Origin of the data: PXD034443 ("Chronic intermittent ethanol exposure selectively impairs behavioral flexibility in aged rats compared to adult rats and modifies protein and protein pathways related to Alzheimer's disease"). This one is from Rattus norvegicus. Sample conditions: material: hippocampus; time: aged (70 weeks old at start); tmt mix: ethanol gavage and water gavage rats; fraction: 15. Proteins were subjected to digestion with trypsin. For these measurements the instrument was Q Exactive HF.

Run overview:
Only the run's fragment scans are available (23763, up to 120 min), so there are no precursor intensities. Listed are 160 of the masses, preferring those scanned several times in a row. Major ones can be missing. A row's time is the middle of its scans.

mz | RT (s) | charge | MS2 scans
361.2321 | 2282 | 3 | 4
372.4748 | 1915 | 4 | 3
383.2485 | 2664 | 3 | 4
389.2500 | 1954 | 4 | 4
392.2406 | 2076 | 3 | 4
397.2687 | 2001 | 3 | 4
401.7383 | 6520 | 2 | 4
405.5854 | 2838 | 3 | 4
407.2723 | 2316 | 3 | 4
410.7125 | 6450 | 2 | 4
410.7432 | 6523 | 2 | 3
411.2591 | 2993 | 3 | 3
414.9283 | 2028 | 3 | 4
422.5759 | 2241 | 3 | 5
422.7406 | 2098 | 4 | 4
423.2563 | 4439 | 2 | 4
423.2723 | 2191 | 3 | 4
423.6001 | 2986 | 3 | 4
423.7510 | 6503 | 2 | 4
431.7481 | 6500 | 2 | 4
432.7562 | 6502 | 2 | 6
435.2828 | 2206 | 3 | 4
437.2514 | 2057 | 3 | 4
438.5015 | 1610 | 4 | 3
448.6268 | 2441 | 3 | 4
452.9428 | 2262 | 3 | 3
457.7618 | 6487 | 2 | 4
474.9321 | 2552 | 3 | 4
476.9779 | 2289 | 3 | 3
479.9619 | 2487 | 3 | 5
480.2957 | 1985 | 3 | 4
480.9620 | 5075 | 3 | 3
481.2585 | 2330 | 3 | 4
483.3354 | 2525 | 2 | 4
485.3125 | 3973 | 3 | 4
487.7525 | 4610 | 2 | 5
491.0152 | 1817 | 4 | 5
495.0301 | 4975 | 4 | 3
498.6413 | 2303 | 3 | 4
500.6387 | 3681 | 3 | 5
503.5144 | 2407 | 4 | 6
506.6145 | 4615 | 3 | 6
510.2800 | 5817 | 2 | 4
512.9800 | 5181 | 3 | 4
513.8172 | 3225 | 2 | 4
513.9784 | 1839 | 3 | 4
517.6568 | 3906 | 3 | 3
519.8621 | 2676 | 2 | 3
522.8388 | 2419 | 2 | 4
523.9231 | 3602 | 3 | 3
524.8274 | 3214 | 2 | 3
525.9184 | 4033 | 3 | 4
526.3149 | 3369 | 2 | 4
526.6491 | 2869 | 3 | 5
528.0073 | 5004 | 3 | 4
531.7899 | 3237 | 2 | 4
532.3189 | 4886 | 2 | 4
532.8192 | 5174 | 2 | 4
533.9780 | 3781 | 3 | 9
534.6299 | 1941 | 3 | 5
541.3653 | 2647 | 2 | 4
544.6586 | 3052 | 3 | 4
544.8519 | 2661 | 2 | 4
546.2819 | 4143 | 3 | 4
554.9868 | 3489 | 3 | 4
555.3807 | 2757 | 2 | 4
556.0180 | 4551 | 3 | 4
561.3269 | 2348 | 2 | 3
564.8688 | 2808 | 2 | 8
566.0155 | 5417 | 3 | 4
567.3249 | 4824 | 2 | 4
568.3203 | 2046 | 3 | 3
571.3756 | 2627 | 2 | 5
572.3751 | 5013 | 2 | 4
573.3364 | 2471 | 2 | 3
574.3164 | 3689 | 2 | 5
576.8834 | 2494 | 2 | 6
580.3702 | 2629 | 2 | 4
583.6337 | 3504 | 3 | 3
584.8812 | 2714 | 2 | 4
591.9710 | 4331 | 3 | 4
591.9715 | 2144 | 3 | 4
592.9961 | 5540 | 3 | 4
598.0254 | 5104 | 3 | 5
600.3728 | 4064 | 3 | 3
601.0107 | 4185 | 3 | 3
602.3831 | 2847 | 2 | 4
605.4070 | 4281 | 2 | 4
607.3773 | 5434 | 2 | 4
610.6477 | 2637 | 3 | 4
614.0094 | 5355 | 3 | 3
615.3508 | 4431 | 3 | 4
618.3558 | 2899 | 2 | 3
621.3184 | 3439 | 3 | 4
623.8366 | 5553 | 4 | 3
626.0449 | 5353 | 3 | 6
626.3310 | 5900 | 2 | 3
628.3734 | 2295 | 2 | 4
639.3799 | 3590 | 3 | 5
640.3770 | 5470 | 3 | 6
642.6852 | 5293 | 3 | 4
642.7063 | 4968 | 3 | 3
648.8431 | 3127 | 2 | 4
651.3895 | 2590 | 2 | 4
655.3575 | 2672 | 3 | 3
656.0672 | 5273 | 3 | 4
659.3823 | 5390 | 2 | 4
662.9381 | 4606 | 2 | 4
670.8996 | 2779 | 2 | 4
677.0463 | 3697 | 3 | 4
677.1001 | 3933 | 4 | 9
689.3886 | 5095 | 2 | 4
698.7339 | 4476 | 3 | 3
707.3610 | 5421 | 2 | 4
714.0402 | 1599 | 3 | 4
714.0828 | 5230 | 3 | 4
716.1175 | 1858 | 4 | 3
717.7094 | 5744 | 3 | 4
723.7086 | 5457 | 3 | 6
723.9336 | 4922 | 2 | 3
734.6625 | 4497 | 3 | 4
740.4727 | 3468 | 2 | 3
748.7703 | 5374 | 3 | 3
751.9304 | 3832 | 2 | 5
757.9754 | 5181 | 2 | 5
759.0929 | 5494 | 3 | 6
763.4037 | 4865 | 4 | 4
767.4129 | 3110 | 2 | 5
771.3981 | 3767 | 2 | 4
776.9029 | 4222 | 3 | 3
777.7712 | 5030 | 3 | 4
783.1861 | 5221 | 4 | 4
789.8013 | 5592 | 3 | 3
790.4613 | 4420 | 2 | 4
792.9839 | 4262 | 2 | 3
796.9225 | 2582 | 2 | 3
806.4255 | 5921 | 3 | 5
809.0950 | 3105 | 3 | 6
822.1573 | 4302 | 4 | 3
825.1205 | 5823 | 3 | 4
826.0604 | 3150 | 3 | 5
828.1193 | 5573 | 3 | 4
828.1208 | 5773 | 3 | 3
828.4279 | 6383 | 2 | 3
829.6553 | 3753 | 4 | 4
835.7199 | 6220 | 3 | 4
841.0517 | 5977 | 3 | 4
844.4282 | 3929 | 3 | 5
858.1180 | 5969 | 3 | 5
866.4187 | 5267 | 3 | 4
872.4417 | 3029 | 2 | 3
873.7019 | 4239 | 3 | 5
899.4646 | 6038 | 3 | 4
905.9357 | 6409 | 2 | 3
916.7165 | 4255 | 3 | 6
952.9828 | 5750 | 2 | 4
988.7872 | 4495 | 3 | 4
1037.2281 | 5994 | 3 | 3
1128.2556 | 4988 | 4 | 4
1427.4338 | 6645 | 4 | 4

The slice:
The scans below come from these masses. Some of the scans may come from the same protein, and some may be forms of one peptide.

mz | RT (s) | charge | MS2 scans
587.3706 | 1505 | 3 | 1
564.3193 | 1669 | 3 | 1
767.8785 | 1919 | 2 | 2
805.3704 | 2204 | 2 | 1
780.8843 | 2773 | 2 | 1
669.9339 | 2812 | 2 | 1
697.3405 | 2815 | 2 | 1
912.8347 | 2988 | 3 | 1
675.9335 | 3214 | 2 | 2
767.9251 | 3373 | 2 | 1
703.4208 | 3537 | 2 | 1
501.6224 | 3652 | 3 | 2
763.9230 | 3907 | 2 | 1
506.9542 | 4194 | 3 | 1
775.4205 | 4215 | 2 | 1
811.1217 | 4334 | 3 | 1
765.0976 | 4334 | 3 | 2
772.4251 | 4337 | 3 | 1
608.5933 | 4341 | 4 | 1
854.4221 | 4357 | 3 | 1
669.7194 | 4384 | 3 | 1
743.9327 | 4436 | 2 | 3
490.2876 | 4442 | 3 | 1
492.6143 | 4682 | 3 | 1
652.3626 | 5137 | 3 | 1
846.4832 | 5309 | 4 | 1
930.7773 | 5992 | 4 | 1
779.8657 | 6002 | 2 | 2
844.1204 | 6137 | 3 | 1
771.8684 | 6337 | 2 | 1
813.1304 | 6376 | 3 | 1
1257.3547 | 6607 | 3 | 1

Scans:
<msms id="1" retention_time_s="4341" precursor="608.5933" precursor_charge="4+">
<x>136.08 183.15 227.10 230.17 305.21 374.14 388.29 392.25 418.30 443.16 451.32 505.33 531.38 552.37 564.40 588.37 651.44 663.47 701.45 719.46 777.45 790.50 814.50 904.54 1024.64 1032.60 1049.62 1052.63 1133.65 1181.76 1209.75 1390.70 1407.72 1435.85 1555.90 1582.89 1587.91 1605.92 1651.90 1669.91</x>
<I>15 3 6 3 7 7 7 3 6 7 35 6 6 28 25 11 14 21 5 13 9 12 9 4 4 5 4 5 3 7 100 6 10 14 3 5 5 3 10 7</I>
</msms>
Peak annotations: 451.32 (y1 +K[+304.2071]), 552.37 (y2 +T), 651.44 (y3 +V), 814.50 (y4 +Y), 1024.64 (y6 +PL), 392.25 (b1 +[+304.2071]-S), 505.33 (b2 +I), 719.46 (b4 +TI), 790.50 (b5 +A), 904.54 (b6 +N), 1032.60 (b7 +Q), 1133.65 (b8 +T), 1407.72 (b10 +NC[+57.0215]), 588.37 (b3-H2O), 701.45 (b4-H2O), 1390.70 (b10-NH3), 136.08 (immonium Y), 305.21 (intact tag)
Assignment: [+304.2071]-SITIANQTNC[+57.0215]PLYVTK[+304.2071], probability 99%
Further peaks fit a co-eluting peptide: [+304.2071]-ILMDK[+304.2071]PEM[+15.9949]SVVLK[+304.2071], charge 4, m/z 608.62; its peaks: 531.38 (b2), 564.40 (y2), 663.47 (y3), 777.45 (b4), 1209.75 (b5), 1435.85 (b7), 1582.89 (b8), 1669.91 (b9)

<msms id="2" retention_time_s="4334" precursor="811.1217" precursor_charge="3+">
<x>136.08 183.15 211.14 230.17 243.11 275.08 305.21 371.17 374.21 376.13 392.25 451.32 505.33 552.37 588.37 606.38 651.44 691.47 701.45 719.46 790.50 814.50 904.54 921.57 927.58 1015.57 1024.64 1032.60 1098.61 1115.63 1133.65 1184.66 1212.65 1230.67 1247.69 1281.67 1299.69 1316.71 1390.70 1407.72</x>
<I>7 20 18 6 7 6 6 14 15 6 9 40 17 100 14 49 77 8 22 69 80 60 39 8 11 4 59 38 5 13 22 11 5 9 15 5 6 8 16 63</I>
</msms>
The same neutral mass as scan 1, at another charge and at about the same time. Shared peaks include that scan's b7, b8, b10, y1, y2, y3, y4 and y6.
Peak annotations: 451.32 (y1 +K[+304.2071]), 552.37 (y2 +T), 651.44 (y3 +V), 814.50 (y4 +Y), 927.58 (y5 +L), 1024.64 (y6 +P), 1184.66 (y7 +C[+57.0215]), 392.25 (b1 +[+304.2071]-S), 505.33 (b2 +I), 606.38 (b3 +T), 719.46 (b4 +I), 790.50 (b5 +A), 904.54 (b6 +N), 1032.60 (b7 +Q), 1133.65 (b8 +T), 1247.69 (b9 +N), 1407.72 (b10 +C[+57.0215]), 1281.67 (y8-NH3), 588.37 (b3-H2O), 701.45 (b4-H2O), 1015.57 (b7-NH3), 1115.63 (b8-H2O), 1230.67 (b9-NH3), 1390.70 (b10-NH3), 691.47 (a4), 183.15 (int(PL-CO)), 211.14 (int(PL)), 243.11 (int(NQ)), 275.08 (int(NC[+57.0215])), 371.17 (int(C[+57.0215]PL)), 374.21 (int(PLY)), 376.13 (int(TNC[+57.0215])), 136.08 (immonium Y), 305.21 (intact tag)
Assignment: [+304.2071]-SITIANQTNC[+57.0215]PLYVTK[+304.2071], probability 99%

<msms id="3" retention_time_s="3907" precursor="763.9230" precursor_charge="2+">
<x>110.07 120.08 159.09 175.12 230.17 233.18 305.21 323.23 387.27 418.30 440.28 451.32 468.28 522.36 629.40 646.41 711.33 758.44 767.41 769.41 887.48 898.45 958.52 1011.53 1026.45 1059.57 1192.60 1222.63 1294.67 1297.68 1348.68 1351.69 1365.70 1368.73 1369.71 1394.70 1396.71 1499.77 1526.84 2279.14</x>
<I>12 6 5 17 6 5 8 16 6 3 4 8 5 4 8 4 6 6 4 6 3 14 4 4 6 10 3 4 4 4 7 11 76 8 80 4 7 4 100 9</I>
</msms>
Peak annotations: 175.12 (y1 +R), 387.27 (y3 +VL), 629.40 (y5 +IE), 758.44 (y6 +E), 887.48 (y7 +E), 958.52 (y8 +A), 1059.57 (y9 +T), 468.28 (b1 +[+304.2071]-Y), 769.41 (b4 +TAE), 898.45 (b5 +E), 1011.53 (b6 +I), 440.28 (a1), 1526.84 (precursor), 305.21 (intact tag)
Assignment: [+304.2071]-YTAEEIEVLR, probability 99%

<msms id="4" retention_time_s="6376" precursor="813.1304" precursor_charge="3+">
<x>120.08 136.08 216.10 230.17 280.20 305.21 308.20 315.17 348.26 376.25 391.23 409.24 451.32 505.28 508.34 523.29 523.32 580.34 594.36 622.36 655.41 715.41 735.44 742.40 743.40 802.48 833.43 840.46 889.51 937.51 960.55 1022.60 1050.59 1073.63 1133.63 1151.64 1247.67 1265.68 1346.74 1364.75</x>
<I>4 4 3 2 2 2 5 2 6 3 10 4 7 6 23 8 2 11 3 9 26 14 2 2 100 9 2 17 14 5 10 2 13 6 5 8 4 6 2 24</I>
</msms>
Peak annotations: 451.32 (y1 +K[+304.2071]), 508.34 (y2 +G), 655.41 (y3 +F), 802.48 (y4 +F), 889.51 (y5 +S), 960.55 (y6 +A), 1073.63 (y7 +L), 376.25 (b1 +[+304.2071]-A), 523.32 (b2 +F), 580.34 (b3 +G), 743.40 (b4 +Y), 840.46 (b5 +P), 937.51 (b6 +P), 1050.59 (b7 +L), 1151.64 (b8 +T), 1265.68 (b9 +N), 1364.75 (b10 +V), 1133.63 (b8-H2O), 1247.67 (b9-H2O), 1346.74 (b10-H2O), 348.26 (a1), 715.41 (a4), 1022.60 (a7), 216.10 (int(TN)), 308.20 (int(PPL)), 315.17 (int(TNV)), 409.24 (int(PPLT)), 523.29 (int(PPLTN)), 622.36 (int(PPLTNV)), 120.08 (immonium F), 136.08 (immonium Y), 305.21 (intact tag)
Assignment: [+304.2071]-AFGYPPLTNVLASFFGK[+304.2071], probability 99%

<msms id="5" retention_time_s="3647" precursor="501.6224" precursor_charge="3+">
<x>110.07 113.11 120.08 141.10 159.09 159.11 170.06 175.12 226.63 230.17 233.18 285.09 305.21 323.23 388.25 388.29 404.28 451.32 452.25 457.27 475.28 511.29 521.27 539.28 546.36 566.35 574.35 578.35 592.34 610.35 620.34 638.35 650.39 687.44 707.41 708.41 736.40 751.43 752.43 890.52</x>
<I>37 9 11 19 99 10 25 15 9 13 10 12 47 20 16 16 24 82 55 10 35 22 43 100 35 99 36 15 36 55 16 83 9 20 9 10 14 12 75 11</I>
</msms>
Peak annotations: 451.32 (y1 +K[+304.2071]), 566.35 (y2 +D), 752.43 (y3 +W), 452.25 (b1 +[+304.2071]-M[+15.9949]), 539.28 (b2 +S), 638.35 (b3 +V), 751.43 (b4 +I), 475.28 (b2-CH4SO), 521.27 (b2-H2O), 574.35 (b3-CH4SO), 620.34 (b3-H2O), 687.44 (b4-CH4SO), 511.29 (a2), 610.35 (a3), 159.09 (immonium W), 305.21 (intact tag)
Assignment: [+304.2071]-M[+15.9949]SVIWDK[+304.2071], probability 99%

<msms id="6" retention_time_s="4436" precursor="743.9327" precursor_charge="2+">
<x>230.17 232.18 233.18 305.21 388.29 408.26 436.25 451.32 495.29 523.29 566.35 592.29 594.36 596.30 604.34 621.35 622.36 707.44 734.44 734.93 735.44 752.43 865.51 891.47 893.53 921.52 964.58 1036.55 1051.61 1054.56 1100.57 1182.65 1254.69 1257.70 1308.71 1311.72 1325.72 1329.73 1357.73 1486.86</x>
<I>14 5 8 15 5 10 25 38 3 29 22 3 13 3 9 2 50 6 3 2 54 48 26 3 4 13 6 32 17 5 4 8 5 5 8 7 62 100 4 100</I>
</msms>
Against scan 5, this peptide measures about 15.99 Da lighter. Shared peaks include scan 5's y1, y2 and y3. Moved by the same mass: scan 5's b1 to 436.25, b2 to 523.29, b3 to 622.36, b4 to 735.44.
Peak annotations: 451.32 (y1 +K[+304.2071]), 566.35 (y2 +D), 752.43 (y3 +W), 865.51 (y4 +I), 964.58 (y5 +V), 1051.61 (y6 +S), 436.25 (b1 +[+304.2071]-M), 523.29 (b2 +S), 622.36 (b3 +V), 735.44 (b4 +I), 921.52 (b5 +W), 1036.55 (b6 +D), 604.34 (b3-H2O), 408.26 (a1), 495.29 (a2), 594.36 (a3), 707.44 (a4), 893.53 (a5), 734.93 (precursor-H2O(2+)), 1486.86 (precursor), 305.21 (intact tag)
Assignment: [+304.2071]-MSVIWDK[+304.2071], probability 99%

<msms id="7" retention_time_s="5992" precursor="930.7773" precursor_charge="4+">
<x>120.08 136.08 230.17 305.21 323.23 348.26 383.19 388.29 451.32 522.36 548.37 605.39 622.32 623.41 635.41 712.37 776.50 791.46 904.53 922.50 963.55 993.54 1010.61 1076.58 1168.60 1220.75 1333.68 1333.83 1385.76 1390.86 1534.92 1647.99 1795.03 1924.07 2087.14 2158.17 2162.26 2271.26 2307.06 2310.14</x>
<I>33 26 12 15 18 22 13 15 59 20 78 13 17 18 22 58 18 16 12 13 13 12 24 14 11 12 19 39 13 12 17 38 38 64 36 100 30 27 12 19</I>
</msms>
Peak annotations: 451.32 (y1 +K[+304.2071]), 635.41 (y3 +PS), 1385.76 (y10), 712.37 (b3 +[+304.2071]-EFM), 1076.58 (b7), 1333.68 (b9 +QE), 622.32 (int(PPGLQE)), 776.50 (int(PFVK[+304.2071])), 120.08 (immonium F), 305.21 (intact tag)
Assignment: [+304.2071]-EFMPPGLQELIPFVK[+304.2071]PAPIDQEPSK[+304.2071], probability 85% or other, probability 15%
Further peaks fit a co-eluting peptide: [+304.2071]-SGEK[+304.2071]PLLGGSLM[+15.9949]EYAILSAIAAMNEPK[+304.2071], charge 4, m/z 930.52; its peaks: 548.37 (y2), 791.46 (y4), 922.50 (y5), 993.54 (y6), 1010.61 (b4), 1220.75 (b6), 1333.83 (b7), 1390.86 (b8), 1534.92 (b10), 1647.99 (b11), 1795.03 (b12), 1924.07 (b13), 2087.14 (b14), 2158.17 (b15), 2271.26 (b16)

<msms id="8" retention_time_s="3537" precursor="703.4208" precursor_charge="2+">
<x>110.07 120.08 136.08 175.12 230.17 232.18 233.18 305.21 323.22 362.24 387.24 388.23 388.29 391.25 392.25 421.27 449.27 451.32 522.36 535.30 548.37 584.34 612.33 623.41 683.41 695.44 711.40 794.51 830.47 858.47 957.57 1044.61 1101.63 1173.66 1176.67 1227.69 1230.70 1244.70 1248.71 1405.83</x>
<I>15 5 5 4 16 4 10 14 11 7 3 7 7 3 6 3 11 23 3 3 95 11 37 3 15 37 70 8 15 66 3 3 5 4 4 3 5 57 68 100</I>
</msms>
Peak annotations: 451.32 (y1 +K[+304.2071]), 548.37 (y2 +P), 695.44 (y3 +F), 794.51 (y4 +V), 957.57 (y5 +Y), 1044.61 (y6 +S), 362.24 (b1 +[+304.2071]-G), 449.27 (b2 +S), 612.33 (b3 +Y), 711.40 (b4 +V), 858.47 (b5 +F), 421.27 (a2), 584.34 (a3), 683.41 (a4), 830.47 (a5), 1405.83 (precursor), 120.08 (immonium F), 136.08 (immonium Y), 305.21 (intact tag)
Assignment: [+304.2071]-GSYVFPK[+304.2071], probability 99%

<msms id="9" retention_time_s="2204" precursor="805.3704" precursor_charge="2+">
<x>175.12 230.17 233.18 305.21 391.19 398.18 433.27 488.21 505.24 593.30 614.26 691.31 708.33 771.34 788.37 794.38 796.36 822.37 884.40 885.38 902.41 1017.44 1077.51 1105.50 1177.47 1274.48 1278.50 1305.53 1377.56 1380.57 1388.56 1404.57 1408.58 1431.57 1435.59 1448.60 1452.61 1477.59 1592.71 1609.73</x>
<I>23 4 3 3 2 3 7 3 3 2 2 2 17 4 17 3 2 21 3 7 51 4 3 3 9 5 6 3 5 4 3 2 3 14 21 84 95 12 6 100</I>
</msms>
Peak annotations: 175.12 (y1 +R), 391.19 (y3 +TD), 505.24 (y4 +N), 691.31 (y5 +W), 788.37 (y6 +P), 902.41 (y7 +N), 1017.44 (y8 +D), 1177.47 (y9 +C[+57.0215]), 433.27 (b1 +[+304.2071]-Q), 593.30 (b2 +C[+57.0215]), 708.33 (b3 +D), 822.37 (b4 +N), 1105.50 (b6 +PW), 488.21 (y4-NH3), 771.34 (y6-NH3), 884.40 (y7-H2O), 885.38 (y7-NH3), 794.38 (a4), 1077.51 (a6), 796.36 (precursor-H2O(2+)), 1609.73 (precursor), 398.18 (int(NPW)), 614.26 (int(PWNTD)), 305.21 (intact tag)
Assignment: [+304.2071]-QC[+57.0215]DNPWNTDR, probability 99%

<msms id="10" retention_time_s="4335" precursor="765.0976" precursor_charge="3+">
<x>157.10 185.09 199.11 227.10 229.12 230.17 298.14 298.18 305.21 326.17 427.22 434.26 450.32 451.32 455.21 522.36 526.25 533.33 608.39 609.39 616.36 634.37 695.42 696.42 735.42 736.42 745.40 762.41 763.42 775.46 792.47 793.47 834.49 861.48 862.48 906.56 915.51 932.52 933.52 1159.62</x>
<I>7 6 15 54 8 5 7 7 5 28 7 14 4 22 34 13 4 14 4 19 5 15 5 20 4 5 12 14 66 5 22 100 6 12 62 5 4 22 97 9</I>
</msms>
Peak annotations: 451.32 (y1 +K[+304.2071]), 522.36 (y2 +A), 609.39 (y3 +S), 696.42 (y4 +S), 793.47 (y5 +P), 906.56 (y6 +I), 434.26 (b1 +[+304.2071]-E), 533.33 (b2 +V), 634.37 (b3 +T), 763.42 (b4 +E), 862.48 (b5 +V), 933.52 (b6 +A), 1159.62 (b8 +PE), 775.46 (y5-H2O), 616.36 (b3-H2O), 745.40 (b4-H2O), 915.51 (b6-H2O), 735.42 (a4), 834.49 (a5), 157.10 (int(PS-CO)), 185.09 (int(PS)), 199.11 (int(PE-CO)), 227.10 (int(PE)), 229.12 (int(EV)), 298.14 (int(APE)), 298.18 (int(IPS)), 326.17 (int(PEV)), 427.22 (int(EIPS)), 455.21 (int(PEVE)), 305.21 (intact tag)
Assignment: [+304.2071]-EVTEVAPEVEIPSSAK[+304.2071], probability 99%

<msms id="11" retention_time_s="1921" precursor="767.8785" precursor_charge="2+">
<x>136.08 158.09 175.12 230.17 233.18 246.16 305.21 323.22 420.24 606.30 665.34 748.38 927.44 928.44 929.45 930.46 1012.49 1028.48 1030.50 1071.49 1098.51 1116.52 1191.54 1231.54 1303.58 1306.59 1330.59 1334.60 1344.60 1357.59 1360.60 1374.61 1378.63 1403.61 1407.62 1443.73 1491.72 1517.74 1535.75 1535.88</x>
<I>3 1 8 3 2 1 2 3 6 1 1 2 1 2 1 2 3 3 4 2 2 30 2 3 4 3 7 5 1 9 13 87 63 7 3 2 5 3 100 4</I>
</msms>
Peak annotations: 175.12 (y1 +R), 246.16 (y2 +A), 606.30 (y5 +TC[+57.0215]V), 927.44 (y8 +GTY), 1028.48 (y9 +T), 420.24 (b1 +[+304.2071]-D), 665.34 (b4 +STG), 929.45 (b6 +TY), 1030.50 (b7 +T), 158.09 (y1-NH3), 748.38 (b5-H2O), 1012.49 (b7-H2O), 136.08 (immonium Y), 305.21 (intact tag), 930.46 (b6 M+1)
Assignment: [+304.2071]-DSTGTYTC[+57.0215]VAR, probability 90%

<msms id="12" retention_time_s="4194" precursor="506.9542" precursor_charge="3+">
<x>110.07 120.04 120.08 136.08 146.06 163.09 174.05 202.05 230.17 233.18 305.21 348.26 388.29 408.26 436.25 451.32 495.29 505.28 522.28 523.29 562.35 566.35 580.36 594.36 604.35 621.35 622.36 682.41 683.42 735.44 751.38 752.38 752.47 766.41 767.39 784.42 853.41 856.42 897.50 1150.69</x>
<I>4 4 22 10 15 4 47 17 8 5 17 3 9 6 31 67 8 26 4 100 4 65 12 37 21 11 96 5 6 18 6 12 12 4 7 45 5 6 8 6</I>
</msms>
Compared with scan 6, the neutral mass is about 31.99 Da heavier. Shared peaks include scan 6's b1, b2, b3, b4, y1 and y2. Shifted by that mass: scan 6's y3 to 784.42, y4 to 897.50.
Peak annotations: 451.32 (y1 +K[+304.2071]), 566.35 (y2 +D), 784.42 (y3 +W[+31.9898]), 897.50 (y4 +I), 436.25 (b1 +[+304.2071]-M), 523.29 (b2 +S), 622.36 (b3 +V), 735.44 (b4 +I), 766.41 (y3-H2O), 767.39 (y3-NH3), 505.28 (b2-H2O), 604.35 (b3-H2O), 408.26 (a1), 495.29 (a2), 594.36 (a3), 305.21 (intact tag)
Assignment: [+304.2071]-MSVIW[+31.9898]DK[+304.2071], probability 90%

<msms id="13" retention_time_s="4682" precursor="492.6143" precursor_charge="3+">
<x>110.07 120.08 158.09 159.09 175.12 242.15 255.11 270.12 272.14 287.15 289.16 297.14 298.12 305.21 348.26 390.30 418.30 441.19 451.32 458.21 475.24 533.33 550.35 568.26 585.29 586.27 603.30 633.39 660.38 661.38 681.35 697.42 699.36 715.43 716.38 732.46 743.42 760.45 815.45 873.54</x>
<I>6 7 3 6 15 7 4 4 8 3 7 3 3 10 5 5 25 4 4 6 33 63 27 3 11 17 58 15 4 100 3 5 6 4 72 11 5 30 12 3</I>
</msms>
Peak annotations: 175.12 (y1 +R), 289.16 (y2 +N), 475.24 (y3 +W), 603.30 (y4 +Q), 716.38 (y5 +L), 815.45 (y6 +V), 418.30 (b1 +[+304.2071]-L), 533.33 (b2 +D), 661.38 (b3 +Q), 760.45 (b4 +V), 873.54 (b5 +L), 158.09 (y1-NH3), 272.14 (y2-NH3), 458.21 (y3-NH3), 585.29 (y4-H2O), 586.27 (y4-NH3), 699.36 (y5-NH3), 743.42 (b4-NH3), 390.30 (a1), 633.39 (a3), 732.46 (a4), 242.15 (int(LQ)), 159.09 (immonium W), 305.21 (intact tag)
Assignment: [+304.2071]-LDQVLQWNR, probability 99%

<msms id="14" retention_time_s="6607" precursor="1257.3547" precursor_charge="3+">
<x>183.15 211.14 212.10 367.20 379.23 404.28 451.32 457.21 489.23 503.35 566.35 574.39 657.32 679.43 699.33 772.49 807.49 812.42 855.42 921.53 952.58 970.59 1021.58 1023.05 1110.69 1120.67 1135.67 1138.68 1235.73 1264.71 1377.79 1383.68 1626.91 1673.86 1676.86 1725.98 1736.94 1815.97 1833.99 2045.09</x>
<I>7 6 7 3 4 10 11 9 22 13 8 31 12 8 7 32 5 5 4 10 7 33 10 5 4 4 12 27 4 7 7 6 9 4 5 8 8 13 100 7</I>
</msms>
Peak annotations: 451.32 (y1 +K[+304.2071]), 566.35 (y2 +D), 679.43 (y3 +L), 807.49 (y4 +Q), 921.53 (y5 +N), 1135.67 (y7 +LT), 1264.71 (y8 +E), 1377.79 (y9 +L), 1736.94 (y12 +PFD), 1833.99 (y13 +P), 2045.09 (y15 +PN), 1023.05 (y15(2+)), 404.28 (b1 +[+304.2071]-V), 503.35 (b2 +V), 574.39 (b3 +A), 772.49 (b5 +PT), 970.59 (b7 +PT), 1138.68 (b9 +PA), 1235.73 (b10 +P), 1626.91 (b13 +IYD), 1725.98 (b14 +V), 1815.97 (y13-H2O), 952.58 (b7-H2O), 1120.67 (b9-H2O), 1110.69 (a9), 183.15 (int(PI-CO)), 211.14 (int(PI)), 212.10 (int(PN)), 367.20 (int(APTP)), 379.23 (int(PAPI)), 457.21 (int(PPFD)), 489.23 (int(PIYD)), 657.32 (int(PAPIYD)), 699.33 (int(PPFDLE))
Assignment: [+304.2071]-VVAPTPTPAPIYDVPNPPFDLELTNQLDK[+304.2071], probability 99%

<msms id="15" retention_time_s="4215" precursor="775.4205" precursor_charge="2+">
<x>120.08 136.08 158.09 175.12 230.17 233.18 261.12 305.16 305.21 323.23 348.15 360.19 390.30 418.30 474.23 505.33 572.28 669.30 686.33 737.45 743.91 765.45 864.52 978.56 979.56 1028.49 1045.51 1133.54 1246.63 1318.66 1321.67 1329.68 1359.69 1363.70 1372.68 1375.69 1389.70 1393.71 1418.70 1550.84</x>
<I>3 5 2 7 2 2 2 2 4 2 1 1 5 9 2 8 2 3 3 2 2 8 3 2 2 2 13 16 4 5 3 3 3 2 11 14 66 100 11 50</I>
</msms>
Peak annotations: 175.12 (y1 +R), 572.28 (y4 +YSF), 686.33 (y5 +N), 1045.51 (y8 +PYV), 418.30 (b1 +[+304.2071]-L), 505.33 (b2 +S), 765.45 (b4 +PY), 864.52 (b5 +V), 978.56 (b6 +N), 158.09 (y1-NH3), 305.16 (y2-NH3), 669.30 (y5-NH3), 1028.49 (y8-NH3), 390.30 (a1), 737.45 (a4), 120.08 (immonium F), 136.08 (immonium Y), 305.21 (intact tag), 979.56 (b6 M+1)
Assignment: [+304.2071]-LSPYVNYSFR, probability 99%

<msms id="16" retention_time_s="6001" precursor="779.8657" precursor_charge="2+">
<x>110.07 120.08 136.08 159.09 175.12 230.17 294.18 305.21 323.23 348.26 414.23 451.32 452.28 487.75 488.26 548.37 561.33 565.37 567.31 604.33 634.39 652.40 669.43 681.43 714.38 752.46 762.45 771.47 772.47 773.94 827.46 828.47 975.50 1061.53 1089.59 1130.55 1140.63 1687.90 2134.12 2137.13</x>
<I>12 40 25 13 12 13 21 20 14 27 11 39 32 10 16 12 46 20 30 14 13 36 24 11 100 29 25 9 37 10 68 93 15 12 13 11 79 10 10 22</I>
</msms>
Peak annotations: 452.28 (b1 +[+304.2071]-F), 567.31 (b2 +D), 714.38 (b3 +F), 827.46 (b4 +L), 1061.53 (b6 +M[+15.9949]S), 120.08 (immonium F), 136.08 (immonium Y), 305.21 (intact tag)
Assignment: [+304.2071]-FDFLM[+15.9949]SC[+57.0215]VGY, probability 99%

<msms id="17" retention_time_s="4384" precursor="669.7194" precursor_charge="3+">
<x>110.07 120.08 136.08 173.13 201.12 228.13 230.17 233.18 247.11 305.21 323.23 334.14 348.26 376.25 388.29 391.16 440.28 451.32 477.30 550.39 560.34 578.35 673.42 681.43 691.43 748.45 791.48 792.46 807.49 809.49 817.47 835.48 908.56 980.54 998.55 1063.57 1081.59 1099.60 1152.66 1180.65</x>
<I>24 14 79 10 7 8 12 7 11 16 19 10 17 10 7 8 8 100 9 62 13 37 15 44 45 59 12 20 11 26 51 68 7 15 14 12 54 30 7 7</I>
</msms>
Peak annotations: 451.32 (y1 +K[+304.2071]), 550.39 (y2 +V), 681.43 (y3 +M), 809.49 (y4 +Q), 908.56 (y5 +V), 376.25 (b1 +[+304.2071]-A), 477.30 (b2 +T), 578.35 (b3 +T), 691.43 (b4 +L), 748.45 (b5 +G), 835.48 (b6 +S), 998.55 (b7 +Y), 1099.60 (b8 +T), 791.48 (y4-H2O), 792.46 (y4-NH3), 560.34 (b3-H2O), 673.42 (b4-H2O), 817.47 (b6-H2O), 980.54 (b7-H2O), 1081.59 (b8-H2O), 1180.65 (b9-H2O), 348.26 (a1), 807.49 (a6), 173.13 (int(TV-CO)), 201.12 (int(TV)), 228.13 (int(VQ)), 136.08 (immonium Y), 305.21 (intact tag)
Assignment: [+304.2071]-ATTLGSYTVQMVK[+304.2071], probability 99%

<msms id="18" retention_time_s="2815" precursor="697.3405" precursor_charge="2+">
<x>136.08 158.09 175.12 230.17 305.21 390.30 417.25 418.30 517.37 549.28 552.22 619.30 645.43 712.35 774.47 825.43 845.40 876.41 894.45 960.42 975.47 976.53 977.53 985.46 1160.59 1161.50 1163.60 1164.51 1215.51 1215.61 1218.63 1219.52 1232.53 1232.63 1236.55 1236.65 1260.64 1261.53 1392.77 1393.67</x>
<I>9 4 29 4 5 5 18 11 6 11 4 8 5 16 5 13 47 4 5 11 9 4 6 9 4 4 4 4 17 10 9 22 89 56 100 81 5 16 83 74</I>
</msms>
Peak annotations: 175.12 (y1 +R), 845.40 (y6), 960.42 (y7 +D), 549.28 (b2 +[+304.2071]-ED), 712.35 (b3 +Y), 825.43 (b4 +I), 985.46 (b5 +C[+57.0215]), 158.09 (y1-NH3), 552.22 (y4-NH3), 1393.67 (precursor), 136.08 (immonium Y), 305.21 (intact tag)
Assignment: [+304.2071]-EDYIC[+57.0215]YAR, probability 99%
Further peaks fit a co-eluting peptide: [+304.2071]-IVQESDLER, charge 2, m/z 696.89; its peaks: 417.25 (y3), 517.37 (b2), 619.30 (y5), 645.43 (b3), 774.47 (b4), 876.41 (y7), 975.47 (y8), 976.53 (b6)

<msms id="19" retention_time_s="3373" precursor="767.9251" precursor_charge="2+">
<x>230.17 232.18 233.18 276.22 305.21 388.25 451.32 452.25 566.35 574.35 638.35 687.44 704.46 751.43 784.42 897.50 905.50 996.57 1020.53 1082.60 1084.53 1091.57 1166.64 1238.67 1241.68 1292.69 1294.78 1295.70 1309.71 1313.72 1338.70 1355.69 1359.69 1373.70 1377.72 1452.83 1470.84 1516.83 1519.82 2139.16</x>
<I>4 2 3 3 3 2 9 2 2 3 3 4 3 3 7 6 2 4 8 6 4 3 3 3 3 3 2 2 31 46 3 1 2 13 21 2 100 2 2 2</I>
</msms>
Peak annotations: 451.32 (y1 +K[+304.2071]), 566.35 (y2 +D), 784.42 (y3 +W[+31.9898]), 897.50 (y4 +I), 996.57 (y5 +V), 452.25 (b1 +[+304.2071]-M[+15.9949]), 638.35 (b3 +SV), 751.43 (b4 +I), 1084.53 (b6 +W[+31.9898]D), 574.35 (b3-CH4SO), 687.44 (b4-CH4SO), 905.50 (b5-CH4SO), 1020.53 (b6-CH4SO), 305.21 (intact tag)
Assignment: [+304.2071]-M[+15.9949]SVIW[+31.9898]DK[+304.2071], probability 40% or other, probability 60%

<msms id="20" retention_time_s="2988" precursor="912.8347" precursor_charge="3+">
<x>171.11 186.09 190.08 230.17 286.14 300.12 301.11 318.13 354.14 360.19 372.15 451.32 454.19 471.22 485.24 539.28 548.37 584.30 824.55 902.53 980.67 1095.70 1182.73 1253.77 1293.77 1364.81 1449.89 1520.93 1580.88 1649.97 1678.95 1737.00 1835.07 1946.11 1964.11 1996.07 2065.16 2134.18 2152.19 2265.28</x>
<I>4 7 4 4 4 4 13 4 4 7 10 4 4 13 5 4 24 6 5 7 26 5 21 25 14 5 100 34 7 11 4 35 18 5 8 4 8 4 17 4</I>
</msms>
Peak annotations: 451.32 (y1 +K[+304.2071]), 548.37 (y2 +P), 980.67 (y3 +K[+304.2071]), 1095.70 (y4 +D), 1182.73 (y5 +S), 1253.77 (y6 +A), 1449.89 (y8 +PV), 1520.93 (y9 +A), 1649.97 (y10 +E), 1737.00 (y11 +S), 171.11 (b2 +VA), 286.14 (b3 +D), 471.22 (b5 +GQ), 584.30 (b6 +I), 454.19 (b5-NH3), 186.09 (int(GQ)), 300.12 (int(STE-H2O)), 301.11 (int(DGQ)), 318.13 (int(STE)), 372.15 (int(ADGQ)), 902.53 (int(PVASDK[+304.2071]))
Assignment: VADGQISTEVSEAPVASDK[+304.2071]PK[+304.2071], probability 99%

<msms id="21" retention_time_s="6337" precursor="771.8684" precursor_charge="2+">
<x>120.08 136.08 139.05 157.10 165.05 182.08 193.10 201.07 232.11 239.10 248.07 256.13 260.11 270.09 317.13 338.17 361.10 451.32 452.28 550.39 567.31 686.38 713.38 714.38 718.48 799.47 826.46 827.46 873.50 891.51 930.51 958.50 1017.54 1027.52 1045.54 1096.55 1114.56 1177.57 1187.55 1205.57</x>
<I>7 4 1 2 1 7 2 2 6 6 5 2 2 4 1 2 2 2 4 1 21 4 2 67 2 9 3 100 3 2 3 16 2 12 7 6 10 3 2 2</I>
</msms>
Compared with scan 16, this peptide measures about 15.99 Da lighter. Recurring here: scan 16's b1, b2, b3 and b4. Moved by the same mass: scan 16's b6 to 1045.54.
Peak annotations: 182.08 (y1 +Y), 239.10 (y2 +G), 338.17 (y3 +V), 452.28 (b1 +[+304.2071]-F), 567.31 (b2 +D), 714.38 (b3 +F), 827.46 (b4 +L), 958.50 (b5 +M), 1045.54 (b6 +S), 1205.57 (b7 +C[+57.0215]), 1027.52 (b6-H2O), 1187.55 (b7-H2O), 686.38 (a3), 799.47 (a4), 930.51 (a5), 1017.54 (a6), 1177.57 (a7), 157.10 (int(VG)), 232.11 (int(C[+57.0215]V-CO)), 248.07 (int(SC[+57.0215])), 260.11 (int(C[+57.0215]V)), 317.13 (int(C[+57.0215]VG)), 120.08 (immonium F), 136.08 (immonium Y)
Assignment: [+304.2071]-FDFLMSC[+57.0215]VGY, probability 99%

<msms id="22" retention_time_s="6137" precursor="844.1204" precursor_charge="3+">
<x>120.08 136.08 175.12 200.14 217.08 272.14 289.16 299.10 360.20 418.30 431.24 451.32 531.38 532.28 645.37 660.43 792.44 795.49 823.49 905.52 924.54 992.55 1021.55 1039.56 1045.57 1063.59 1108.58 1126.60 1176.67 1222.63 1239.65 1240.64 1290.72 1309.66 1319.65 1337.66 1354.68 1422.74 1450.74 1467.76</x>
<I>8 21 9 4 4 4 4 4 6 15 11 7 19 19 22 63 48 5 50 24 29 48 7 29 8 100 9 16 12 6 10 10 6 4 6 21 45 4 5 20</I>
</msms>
Peak annotations: 175.12 (y1 +R), 289.16 (y2 +N), 360.20 (y3 +A), 431.24 (y4 +A), 532.28 (y5 +T), 645.37 (y6 +L), 792.44 (y7 +F), 905.52 (y8 +L), 992.55 (y9 +S), 1063.59 (y10 +A), 1176.67 (y11 +I), 1290.72 (y12 +N), 418.30 (b1 +[+304.2071]-L), 531.38 (b2 +L), 660.43 (b3 +E), 823.49 (b4 +Y), 924.54 (b5 +T), 1039.56 (b6 +D), 1126.60 (b7 +S), 1240.64 (b8 +N), 1354.68 (b9 +N), 1467.76 (b10 +I), 272.14 (y2-NH3), 1045.57 (y10-H2O), 1021.55 (b6-H2O), 1108.58 (b7-H2O), 1222.63 (b8-H2O), 1337.66 (b9-NH3), 1450.74 (b10-NH3), 795.49 (a4), 217.08 (int(TD)), 120.08 (immonium F), 136.08 (immonium Y)
Assignment: [+304.2071]-LLEYTDSNNIASLFLTAANR, probability 99%

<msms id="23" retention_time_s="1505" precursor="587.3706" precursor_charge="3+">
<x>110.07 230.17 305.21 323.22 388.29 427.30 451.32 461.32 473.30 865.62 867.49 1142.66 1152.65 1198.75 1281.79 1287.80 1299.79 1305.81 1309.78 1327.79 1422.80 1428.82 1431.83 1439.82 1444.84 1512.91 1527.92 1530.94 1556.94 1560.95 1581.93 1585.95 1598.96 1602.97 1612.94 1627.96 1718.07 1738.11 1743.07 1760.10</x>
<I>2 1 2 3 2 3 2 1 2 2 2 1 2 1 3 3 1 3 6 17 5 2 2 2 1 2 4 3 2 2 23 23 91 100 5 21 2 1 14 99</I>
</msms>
Peak annotations: 451.32 (y1 +K[+304.2071]), 867.49 (y5), 1299.79 (y6 +K[+304.2071]), 461.32 (b1 +[+304.2071]-R), 1309.78 (b6), 865.62 (a2), 1281.79 (a6), 1760.10 (precursor), 305.21 (intact tag)
Assignment: [+304.2071]-RK[+304.2071]PPAEK[+304.2071] plus a sodium ion in place of a proton (+21.982 Da), site not determined, probability 40% or other, probability 60%

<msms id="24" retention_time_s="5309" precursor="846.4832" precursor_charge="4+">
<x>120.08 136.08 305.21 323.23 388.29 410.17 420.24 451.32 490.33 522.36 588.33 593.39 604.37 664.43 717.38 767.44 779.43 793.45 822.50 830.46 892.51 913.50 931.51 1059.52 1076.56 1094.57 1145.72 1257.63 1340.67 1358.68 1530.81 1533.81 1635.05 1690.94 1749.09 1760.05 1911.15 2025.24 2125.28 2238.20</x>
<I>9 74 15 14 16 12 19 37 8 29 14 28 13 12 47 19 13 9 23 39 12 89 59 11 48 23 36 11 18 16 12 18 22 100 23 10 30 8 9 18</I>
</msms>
Peak annotations: 451.32 (y1 +K[+304.2071]), 522.36 (y2 +A), 593.39 (y3 +A), 664.43 (y4 +A), 822.50 (y6 +GT), 1145.72 (y9 +PLL), 1635.05 (y11 +GK[+304.2071]), 1749.09 (y12 +N), 2025.24 (y14 +LY), 420.24 (b1 +[+304.2071]-D), 588.33 (b3 +PA), 717.38 (b4 +E), 830.46 (b5 +L), 931.51 (b6 +T), 1094.57 (b7 +Y), 1257.63 (b8 +Y), 1358.68 (b9 +T), 2238.20 (b14), 913.50 (b6-H2O), 1076.56 (b7-H2O), 1340.67 (b9-H2O), 490.33 (int(GK[+304.2071])), 604.37 (int(NGK[+304.2071])), 767.44 (int(YNGK[+304.2071])), 136.08 (immonium Y), 305.21 (intact tag)
Assignment: [+304.2071]-DPAELTYYTLYNGK[+304.2071]PLLGTAAAK[+304.2071], probability 99%

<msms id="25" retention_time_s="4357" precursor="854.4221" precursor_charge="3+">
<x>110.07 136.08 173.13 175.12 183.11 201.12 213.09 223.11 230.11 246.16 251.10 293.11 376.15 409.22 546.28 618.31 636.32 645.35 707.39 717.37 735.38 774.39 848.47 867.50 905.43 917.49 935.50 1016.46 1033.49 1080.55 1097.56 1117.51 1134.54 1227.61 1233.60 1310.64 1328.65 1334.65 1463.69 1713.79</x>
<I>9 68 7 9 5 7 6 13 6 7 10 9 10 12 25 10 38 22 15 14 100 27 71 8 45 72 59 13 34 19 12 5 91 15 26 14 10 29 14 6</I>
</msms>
Peak annotations: 175.12 (y1 +R), 246.16 (y2 +A), 409.22 (y3 +Y), 546.28 (y4 +H), 645.35 (y5 +V), 774.39 (y6 +E), 905.43 (y7 +M), 1033.49 (y8 +Q), 1134.54 (y9 +T), 1233.60 (y10 +V), 1334.65 (y11 +T), 1463.69 (y12 +E), 1713.79 (y14 +SY), 636.32 (b3 +[+304.2071]-EDS), 735.38 (b4 +V), 848.47 (b5 +L), 935.50 (b6 +S), 1227.61 (b8 +YE), 1328.65 (b9 +T), 1016.46 (y8-NH3), 1117.51 (y9-NH3), 618.31 (b3-H2O), 717.37 (b4-H2O), 917.49 (b6-H2O), 1080.55 (b7-H2O), 1310.64 (b9-H2O), 707.39 (a4), 173.13 (int(LS-CO)), 183.11 (int(LS-H2O)), 201.12 (int(LS)), 223.11 (int(SY-CO)), 230.11 (int(TQ)), 251.10 (int(SY)), 293.11 (int(YE)), 110.07 (immonium H), 136.08 (immonium Y)
Assignment: [+304.2071]-EDSVLSYETVTQMEVHYAR, probability 99%

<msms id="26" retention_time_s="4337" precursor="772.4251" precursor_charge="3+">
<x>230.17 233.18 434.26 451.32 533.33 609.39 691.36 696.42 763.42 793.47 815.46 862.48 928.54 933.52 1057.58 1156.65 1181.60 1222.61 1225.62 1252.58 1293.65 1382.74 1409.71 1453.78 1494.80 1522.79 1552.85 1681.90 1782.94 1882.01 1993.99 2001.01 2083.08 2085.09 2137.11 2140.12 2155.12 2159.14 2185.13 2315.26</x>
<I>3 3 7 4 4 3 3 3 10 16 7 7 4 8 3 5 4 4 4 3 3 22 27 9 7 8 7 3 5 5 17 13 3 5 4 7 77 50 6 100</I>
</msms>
Relative to scan 10, the neutral mass is about 21.98 Da heavier. Shared peaks include that scan's b2, b4, b5, b6, y1, y3, y4 and y5. Shifted by that mass: that scan's b8 to 1181.60.
Peak annotations: 451.32 (y1 +K[+304.2071]), 609.39 (y3 +SA), 696.42 (y4 +S), 793.47 (y5 +P), 1382.74 (y10), 1453.78 (y11 +A), 1552.85 (y12 +V), 1681.90 (y13 +E), 1782.94 (y14 +T), 1882.01 (y15 +V), 434.26 (b1 +[+304.2071]-E), 533.33 (b2 +V), 763.42 (b4 +TE), 862.48 (b5 +V), 933.52 (b6 +A), 1181.60 (b8 +PE[+21.9819]), 1409.71 (b10 +VE), 1522.79 (b11 +I), 1494.80 (a11), 2315.26 (precursor)
Assignment: [+304.2071]-EVTEVAPEVEIPSSAK[+304.2071] and a sodium ion in place of a proton (+21.982 Da), position not fixed by the fragments, probability 90%

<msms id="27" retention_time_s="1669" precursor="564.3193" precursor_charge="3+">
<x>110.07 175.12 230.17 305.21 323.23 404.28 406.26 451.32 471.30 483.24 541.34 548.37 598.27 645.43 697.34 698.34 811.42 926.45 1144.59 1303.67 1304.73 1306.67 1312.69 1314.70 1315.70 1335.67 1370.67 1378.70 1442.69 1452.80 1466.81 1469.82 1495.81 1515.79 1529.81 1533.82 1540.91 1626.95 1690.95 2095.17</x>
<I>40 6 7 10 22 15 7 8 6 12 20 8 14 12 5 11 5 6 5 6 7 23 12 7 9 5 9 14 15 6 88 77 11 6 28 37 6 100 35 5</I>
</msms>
Peak annotations: no assignments
Assignment: no reliable match

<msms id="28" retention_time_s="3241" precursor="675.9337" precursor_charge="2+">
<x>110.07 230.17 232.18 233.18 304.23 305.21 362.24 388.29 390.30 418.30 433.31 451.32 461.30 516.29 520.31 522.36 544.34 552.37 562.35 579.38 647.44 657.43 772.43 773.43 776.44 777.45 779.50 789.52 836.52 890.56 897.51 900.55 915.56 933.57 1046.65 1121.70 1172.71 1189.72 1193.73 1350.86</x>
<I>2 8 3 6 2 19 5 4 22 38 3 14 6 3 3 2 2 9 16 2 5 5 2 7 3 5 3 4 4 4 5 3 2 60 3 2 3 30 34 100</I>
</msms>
Peak annotations: 451.32 (y1 +K[+304.2071]), 522.36 (y2 +A), 579.38 (y3 +G), 789.52 (y5 +LP), 890.56 (y6 +T), 362.24 (b1 +[+304.2071]-G), 461.30 (b2 +V), 562.35 (b3 +T), 900.55 (b7), 544.34 (b3-H2O), 657.43 (b4-H2O), 433.31 (a2), 1350.86 (precursor), 305.21 (intact tag)
Assignment: [+304.2071]-GVTLPGAK[+304.2071], probability 90%

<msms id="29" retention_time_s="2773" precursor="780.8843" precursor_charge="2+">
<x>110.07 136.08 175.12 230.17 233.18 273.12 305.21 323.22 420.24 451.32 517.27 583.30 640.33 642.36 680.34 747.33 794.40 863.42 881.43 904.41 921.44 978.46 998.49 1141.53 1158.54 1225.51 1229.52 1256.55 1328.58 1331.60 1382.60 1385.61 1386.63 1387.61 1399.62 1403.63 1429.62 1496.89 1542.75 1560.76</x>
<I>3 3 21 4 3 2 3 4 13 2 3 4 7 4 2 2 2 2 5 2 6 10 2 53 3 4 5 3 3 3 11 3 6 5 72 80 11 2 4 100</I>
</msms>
Peak annotations: 175.12 (y1 +R), 517.27 (y5), 680.34 (y6 +Y), 921.44 (y9 +PGS), 978.46 (y10 +G), 1141.53 (y11 +Y), 420.24 (b1 +[+304.2071]-D), 583.30 (b2 +Y), 640.33 (b3 +G), 794.40 (b5 +PG), 881.43 (b6 +S), 1158.54 (b9 +YGG), 273.12 (y2-NH3), 904.41 (y9-NH3), 863.42 (b6-H2O), 1560.76 (precursor), 136.08 (immonium Y), 305.21 (intact tag)
Assignment: [+304.2071]-DYGPGSYGGLDR, probability 99%

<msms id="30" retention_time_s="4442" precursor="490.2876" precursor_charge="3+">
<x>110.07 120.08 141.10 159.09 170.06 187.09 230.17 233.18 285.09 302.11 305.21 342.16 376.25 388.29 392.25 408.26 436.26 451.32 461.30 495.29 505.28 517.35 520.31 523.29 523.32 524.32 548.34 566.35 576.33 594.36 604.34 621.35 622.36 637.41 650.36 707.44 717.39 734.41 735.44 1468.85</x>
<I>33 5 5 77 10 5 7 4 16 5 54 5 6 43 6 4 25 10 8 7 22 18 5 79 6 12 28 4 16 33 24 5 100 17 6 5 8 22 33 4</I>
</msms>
Compared with scan 6, this peptide measures about 18.01 Da lighter. Shared peaks include that scan's b1, b2, b3, b4 and y1. Moved by the same mass: that scan's y2 to 548.34, y3 to 734.41.
Peak annotations: 451.32 (y1 +K[+304.2071]), 548.34 (y2 +D[-18.0106]), 734.41 (y3 +W), 436.26 (b1 +[+304.2071]-M), 523.29 (b2 +S), 622.36 (b3 +V), 735.44 (b4 +I), 717.39 (y3-NH3), 505.28 (b2-H2O), 604.34 (b3-H2O), 408.26 (a1), 495.29 (a2), 594.36 (a3), 707.44 (a4), 1468.85 (precursor), 159.09 (immonium W), 305.21 (intact tag)
Assignment: [+304.2071]-MSVIWD[-18.0106]K[+304.2071], probability 85% or other, probability 15%

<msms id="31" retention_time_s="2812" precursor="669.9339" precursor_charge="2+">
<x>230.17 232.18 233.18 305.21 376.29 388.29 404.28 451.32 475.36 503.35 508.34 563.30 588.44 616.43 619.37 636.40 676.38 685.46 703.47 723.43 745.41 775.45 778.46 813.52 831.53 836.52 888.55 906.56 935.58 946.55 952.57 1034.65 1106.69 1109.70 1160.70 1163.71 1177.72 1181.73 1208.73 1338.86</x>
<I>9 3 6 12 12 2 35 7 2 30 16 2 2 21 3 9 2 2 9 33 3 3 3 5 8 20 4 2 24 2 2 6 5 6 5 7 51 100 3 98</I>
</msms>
Peak annotations: 451.32 (y1 +K[+304.2071]), 508.34 (y2 +G), 636.40 (y3 +Q), 723.43 (y4 +S), 836.52 (y5 +I), 935.58 (y6 +V), 404.28 (b1 +[+304.2071]-V), 503.35 (b2 +V), 616.43 (b3 +I), 703.47 (b4 +S), 831.53 (b5 +Q), 888.55 (b6 +G), 619.37 (y3-NH3), 685.46 (b4-H2O), 813.52 (b5-H2O), 376.29 (a1), 475.36 (a2), 588.44 (a3), 1338.86 (precursor), 305.21 (intact tag)
Assignment: [+304.2071]-VVISQGK[+304.2071], probability 99%

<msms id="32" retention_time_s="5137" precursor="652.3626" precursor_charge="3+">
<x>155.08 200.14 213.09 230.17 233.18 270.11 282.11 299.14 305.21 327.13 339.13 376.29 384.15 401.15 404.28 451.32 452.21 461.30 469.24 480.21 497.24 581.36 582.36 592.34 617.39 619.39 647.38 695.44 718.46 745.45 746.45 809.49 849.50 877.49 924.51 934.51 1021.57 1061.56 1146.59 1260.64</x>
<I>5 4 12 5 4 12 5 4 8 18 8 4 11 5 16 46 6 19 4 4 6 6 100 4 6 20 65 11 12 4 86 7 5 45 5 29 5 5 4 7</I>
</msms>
Peak annotations: 451.32 (y1 +K[+304.2071]), 582.36 (y2 +M), 695.44 (y3 +I), 809.49 (y4 +N), 924.51 (y5 +D), 1021.57 (y6 +P), 404.28 (b1 +[+304.2071]-V), 461.30 (b2 +G), 647.38 (b3 +W), 746.45 (b4 +V), 877.49 (b5 +M), 934.51 (b6 +G), 1146.59 (b8 +PD), 1260.64 (b9 +N), 1061.56 (y7-NH3), 376.29 (a1), 619.39 (a3), 718.46 (a4), 849.50 (a5), 155.08 (int(GP)), 213.09 (int(PD)), 270.11 (int(GPD)), 327.13 (int(PDN)), 384.15 (int(GPDN)), 401.15 (int(MGPD)), 305.21 (intact tag)
Assignment: [+304.2071]-VGWVMGPDNIMK[+304.2071], probability 99%

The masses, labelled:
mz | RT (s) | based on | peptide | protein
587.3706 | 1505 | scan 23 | [+304.2071]-RK[+304.2071]PPAEK[+304.2071] and a sodium ion in place of a proton (+21.982 Da), position not fixed by the fragments (only a guess) | Dlg4, if the peptide is right
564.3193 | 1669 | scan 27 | no label | -
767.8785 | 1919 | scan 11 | [+304.2071]-DSTGTYTC[+57.0215]VAR | Nrcam
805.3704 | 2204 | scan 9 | [+304.2071]-QC[+57.0215]DNPWNTDR | Slc6a1
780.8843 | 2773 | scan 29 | [+304.2071]-DYGPGSYGGLDR | Zfp326
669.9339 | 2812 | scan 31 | [+304.2071]-VVISQGK[+304.2071] | Dpysl2 (or a close relative)
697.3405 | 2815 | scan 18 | [+304.2071]-EDYIC[+57.0215]YAR | Nrcam
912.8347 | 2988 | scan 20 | VADGQISTEVSEAPVASDK[+304.2071]PK[+304.2071] | Slc6a1
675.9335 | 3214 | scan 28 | [+304.2071]-GVTLPGAK[+304.2071] | Slc6a1
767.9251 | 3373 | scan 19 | [+304.2071]-M[+15.9949]SVIW[+31.9898]DK[+304.2071] (only a guess) | Dpysl2 (or a close relative), if the peptide is right
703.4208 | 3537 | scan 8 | [+304.2071]-GSYVFPK[+304.2071] | Slc6a1
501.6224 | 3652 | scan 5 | [+304.2071]-M[+15.9949]SVIWDK[+304.2071] | Dpysl2 (or a close relative)
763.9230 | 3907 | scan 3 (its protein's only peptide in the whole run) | [+304.2071]-YTAEEIEVLR | Capn7 (rests on one peptide)
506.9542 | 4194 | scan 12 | [+304.2071]-MSVIW[+31.9898]DK[+304.2071] | Dpysl2 (or a close relative)
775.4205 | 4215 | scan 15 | [+304.2071]-LSPYVNYSFR | Nrcam
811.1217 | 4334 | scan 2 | [+304.2071]-SITIANQTNC[+57.0215]PLYVTK[+304.2071] | Dpysl2
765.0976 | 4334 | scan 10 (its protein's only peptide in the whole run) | [+304.2071]-EVTEVAPEVEIPSSAK[+304.2071] | Map2 (rests on one peptide)
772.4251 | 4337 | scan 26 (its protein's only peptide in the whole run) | [+304.2071]-EVTEVAPEVEIPSSAK[+304.2071] with a sodium ion in place of a proton (+21.982 Da); the site is not settled | Map2 (rests on one peptide)
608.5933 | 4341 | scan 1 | [+304.2071]-SITIANQTNC[+57.0215]PLYVTK[+304.2071] | Dpysl2
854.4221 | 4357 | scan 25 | [+304.2071]-EDSVLSYETVTQMEVHYAR | Dlg4
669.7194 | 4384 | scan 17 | [+304.2071]-ATTLGSYTVQMVK[+304.2071] | RIKEN cDNA D430041D05 gene like (A0A8I6GJS5)
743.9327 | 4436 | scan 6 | [+304.2071]-MSVIWDK[+304.2071] | Dpysl2 (or a close relative)
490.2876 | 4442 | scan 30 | [+304.2071]-MSVIWD[-18.0106]K[+304.2071] | Dpysl2 (or a close relative)
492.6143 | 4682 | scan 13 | [+304.2071]-LDQVLQWNR | Esyt1
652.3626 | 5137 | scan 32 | [+304.2071]-VGWVMGPDNIMK[+304.2071] | Kyat1
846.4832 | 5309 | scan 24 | [+304.2071]-DPAELTYYTLYNGK[+304.2071]PLLGTAAAK[+304.2071] | RIKEN cDNA D430041D05 gene like (A0A8I6GJS5)
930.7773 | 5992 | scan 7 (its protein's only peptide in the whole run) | [+304.2071]-EFMPPGLQELIPFVK[+304.2071]PAPIDQEPSK[+304.2071] | Sars1 (rests on one peptide)
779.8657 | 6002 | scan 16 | [+304.2071]-FDFLM[+15.9949]SC[+57.0215]VGY | Slc6a1
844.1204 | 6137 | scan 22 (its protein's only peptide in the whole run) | [+304.2071]-LLEYTDSNNIASLFLTAANR | Abcc8 (rests on one peptide)
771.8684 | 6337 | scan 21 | [+304.2071]-FDFLMSC[+57.0215]VGY | Slc6a1
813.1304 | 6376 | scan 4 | [+304.2071]-AFGYPPLTNVLASFFGK[+304.2071] | Kyat1
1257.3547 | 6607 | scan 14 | [+304.2071]-VVAPTPTPAPIYDVPNPPFDLELTNQLDK[+304.2071] | Nrcam

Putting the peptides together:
- Scans 1, 2, 5, 6, 12, 30 and 31: 3 peptides of Dihydropyrimidinase-related protein 2 (Dpysl2, P47942). These scans cover residues 239-254, 362-368 and 445-451 of its 572 residues. 2 of the peptides could also come from a close relative. Scan 19 may belong here too.
- Scans 4 and 32: 2 peptides of Kynurenine--oxoglutarate transaminase 1 (Kyat1, Q08415). These scans cover residues 66-82 and 256-267 of its 423 residues.
- Scans 8, 9, 16, 20, 21 and 28: 5 peptides of Sodium- and chloride-dependent GABA transporter 1 (Slc6a1, P23978). These scans cover residues 8-28, 51-60, 163-172, 258-265 and 525-531 of its 599 residues.
- Scans 11, 14, 15 and 18: 4 peptides of Neuronal cell adhesion molecule (Nrcam, P97686). These scans cover residues 214-221, 518-528, 633-661 and 711-720 of its 1214 residues.
- Scans 17 and 24: 2 peptides of RIKEN cDNA D430041D05 gene like (G2, A0A8I6GJS5). These scans cover residues 1403-1415 and 1424-1446 of its 2148 residues.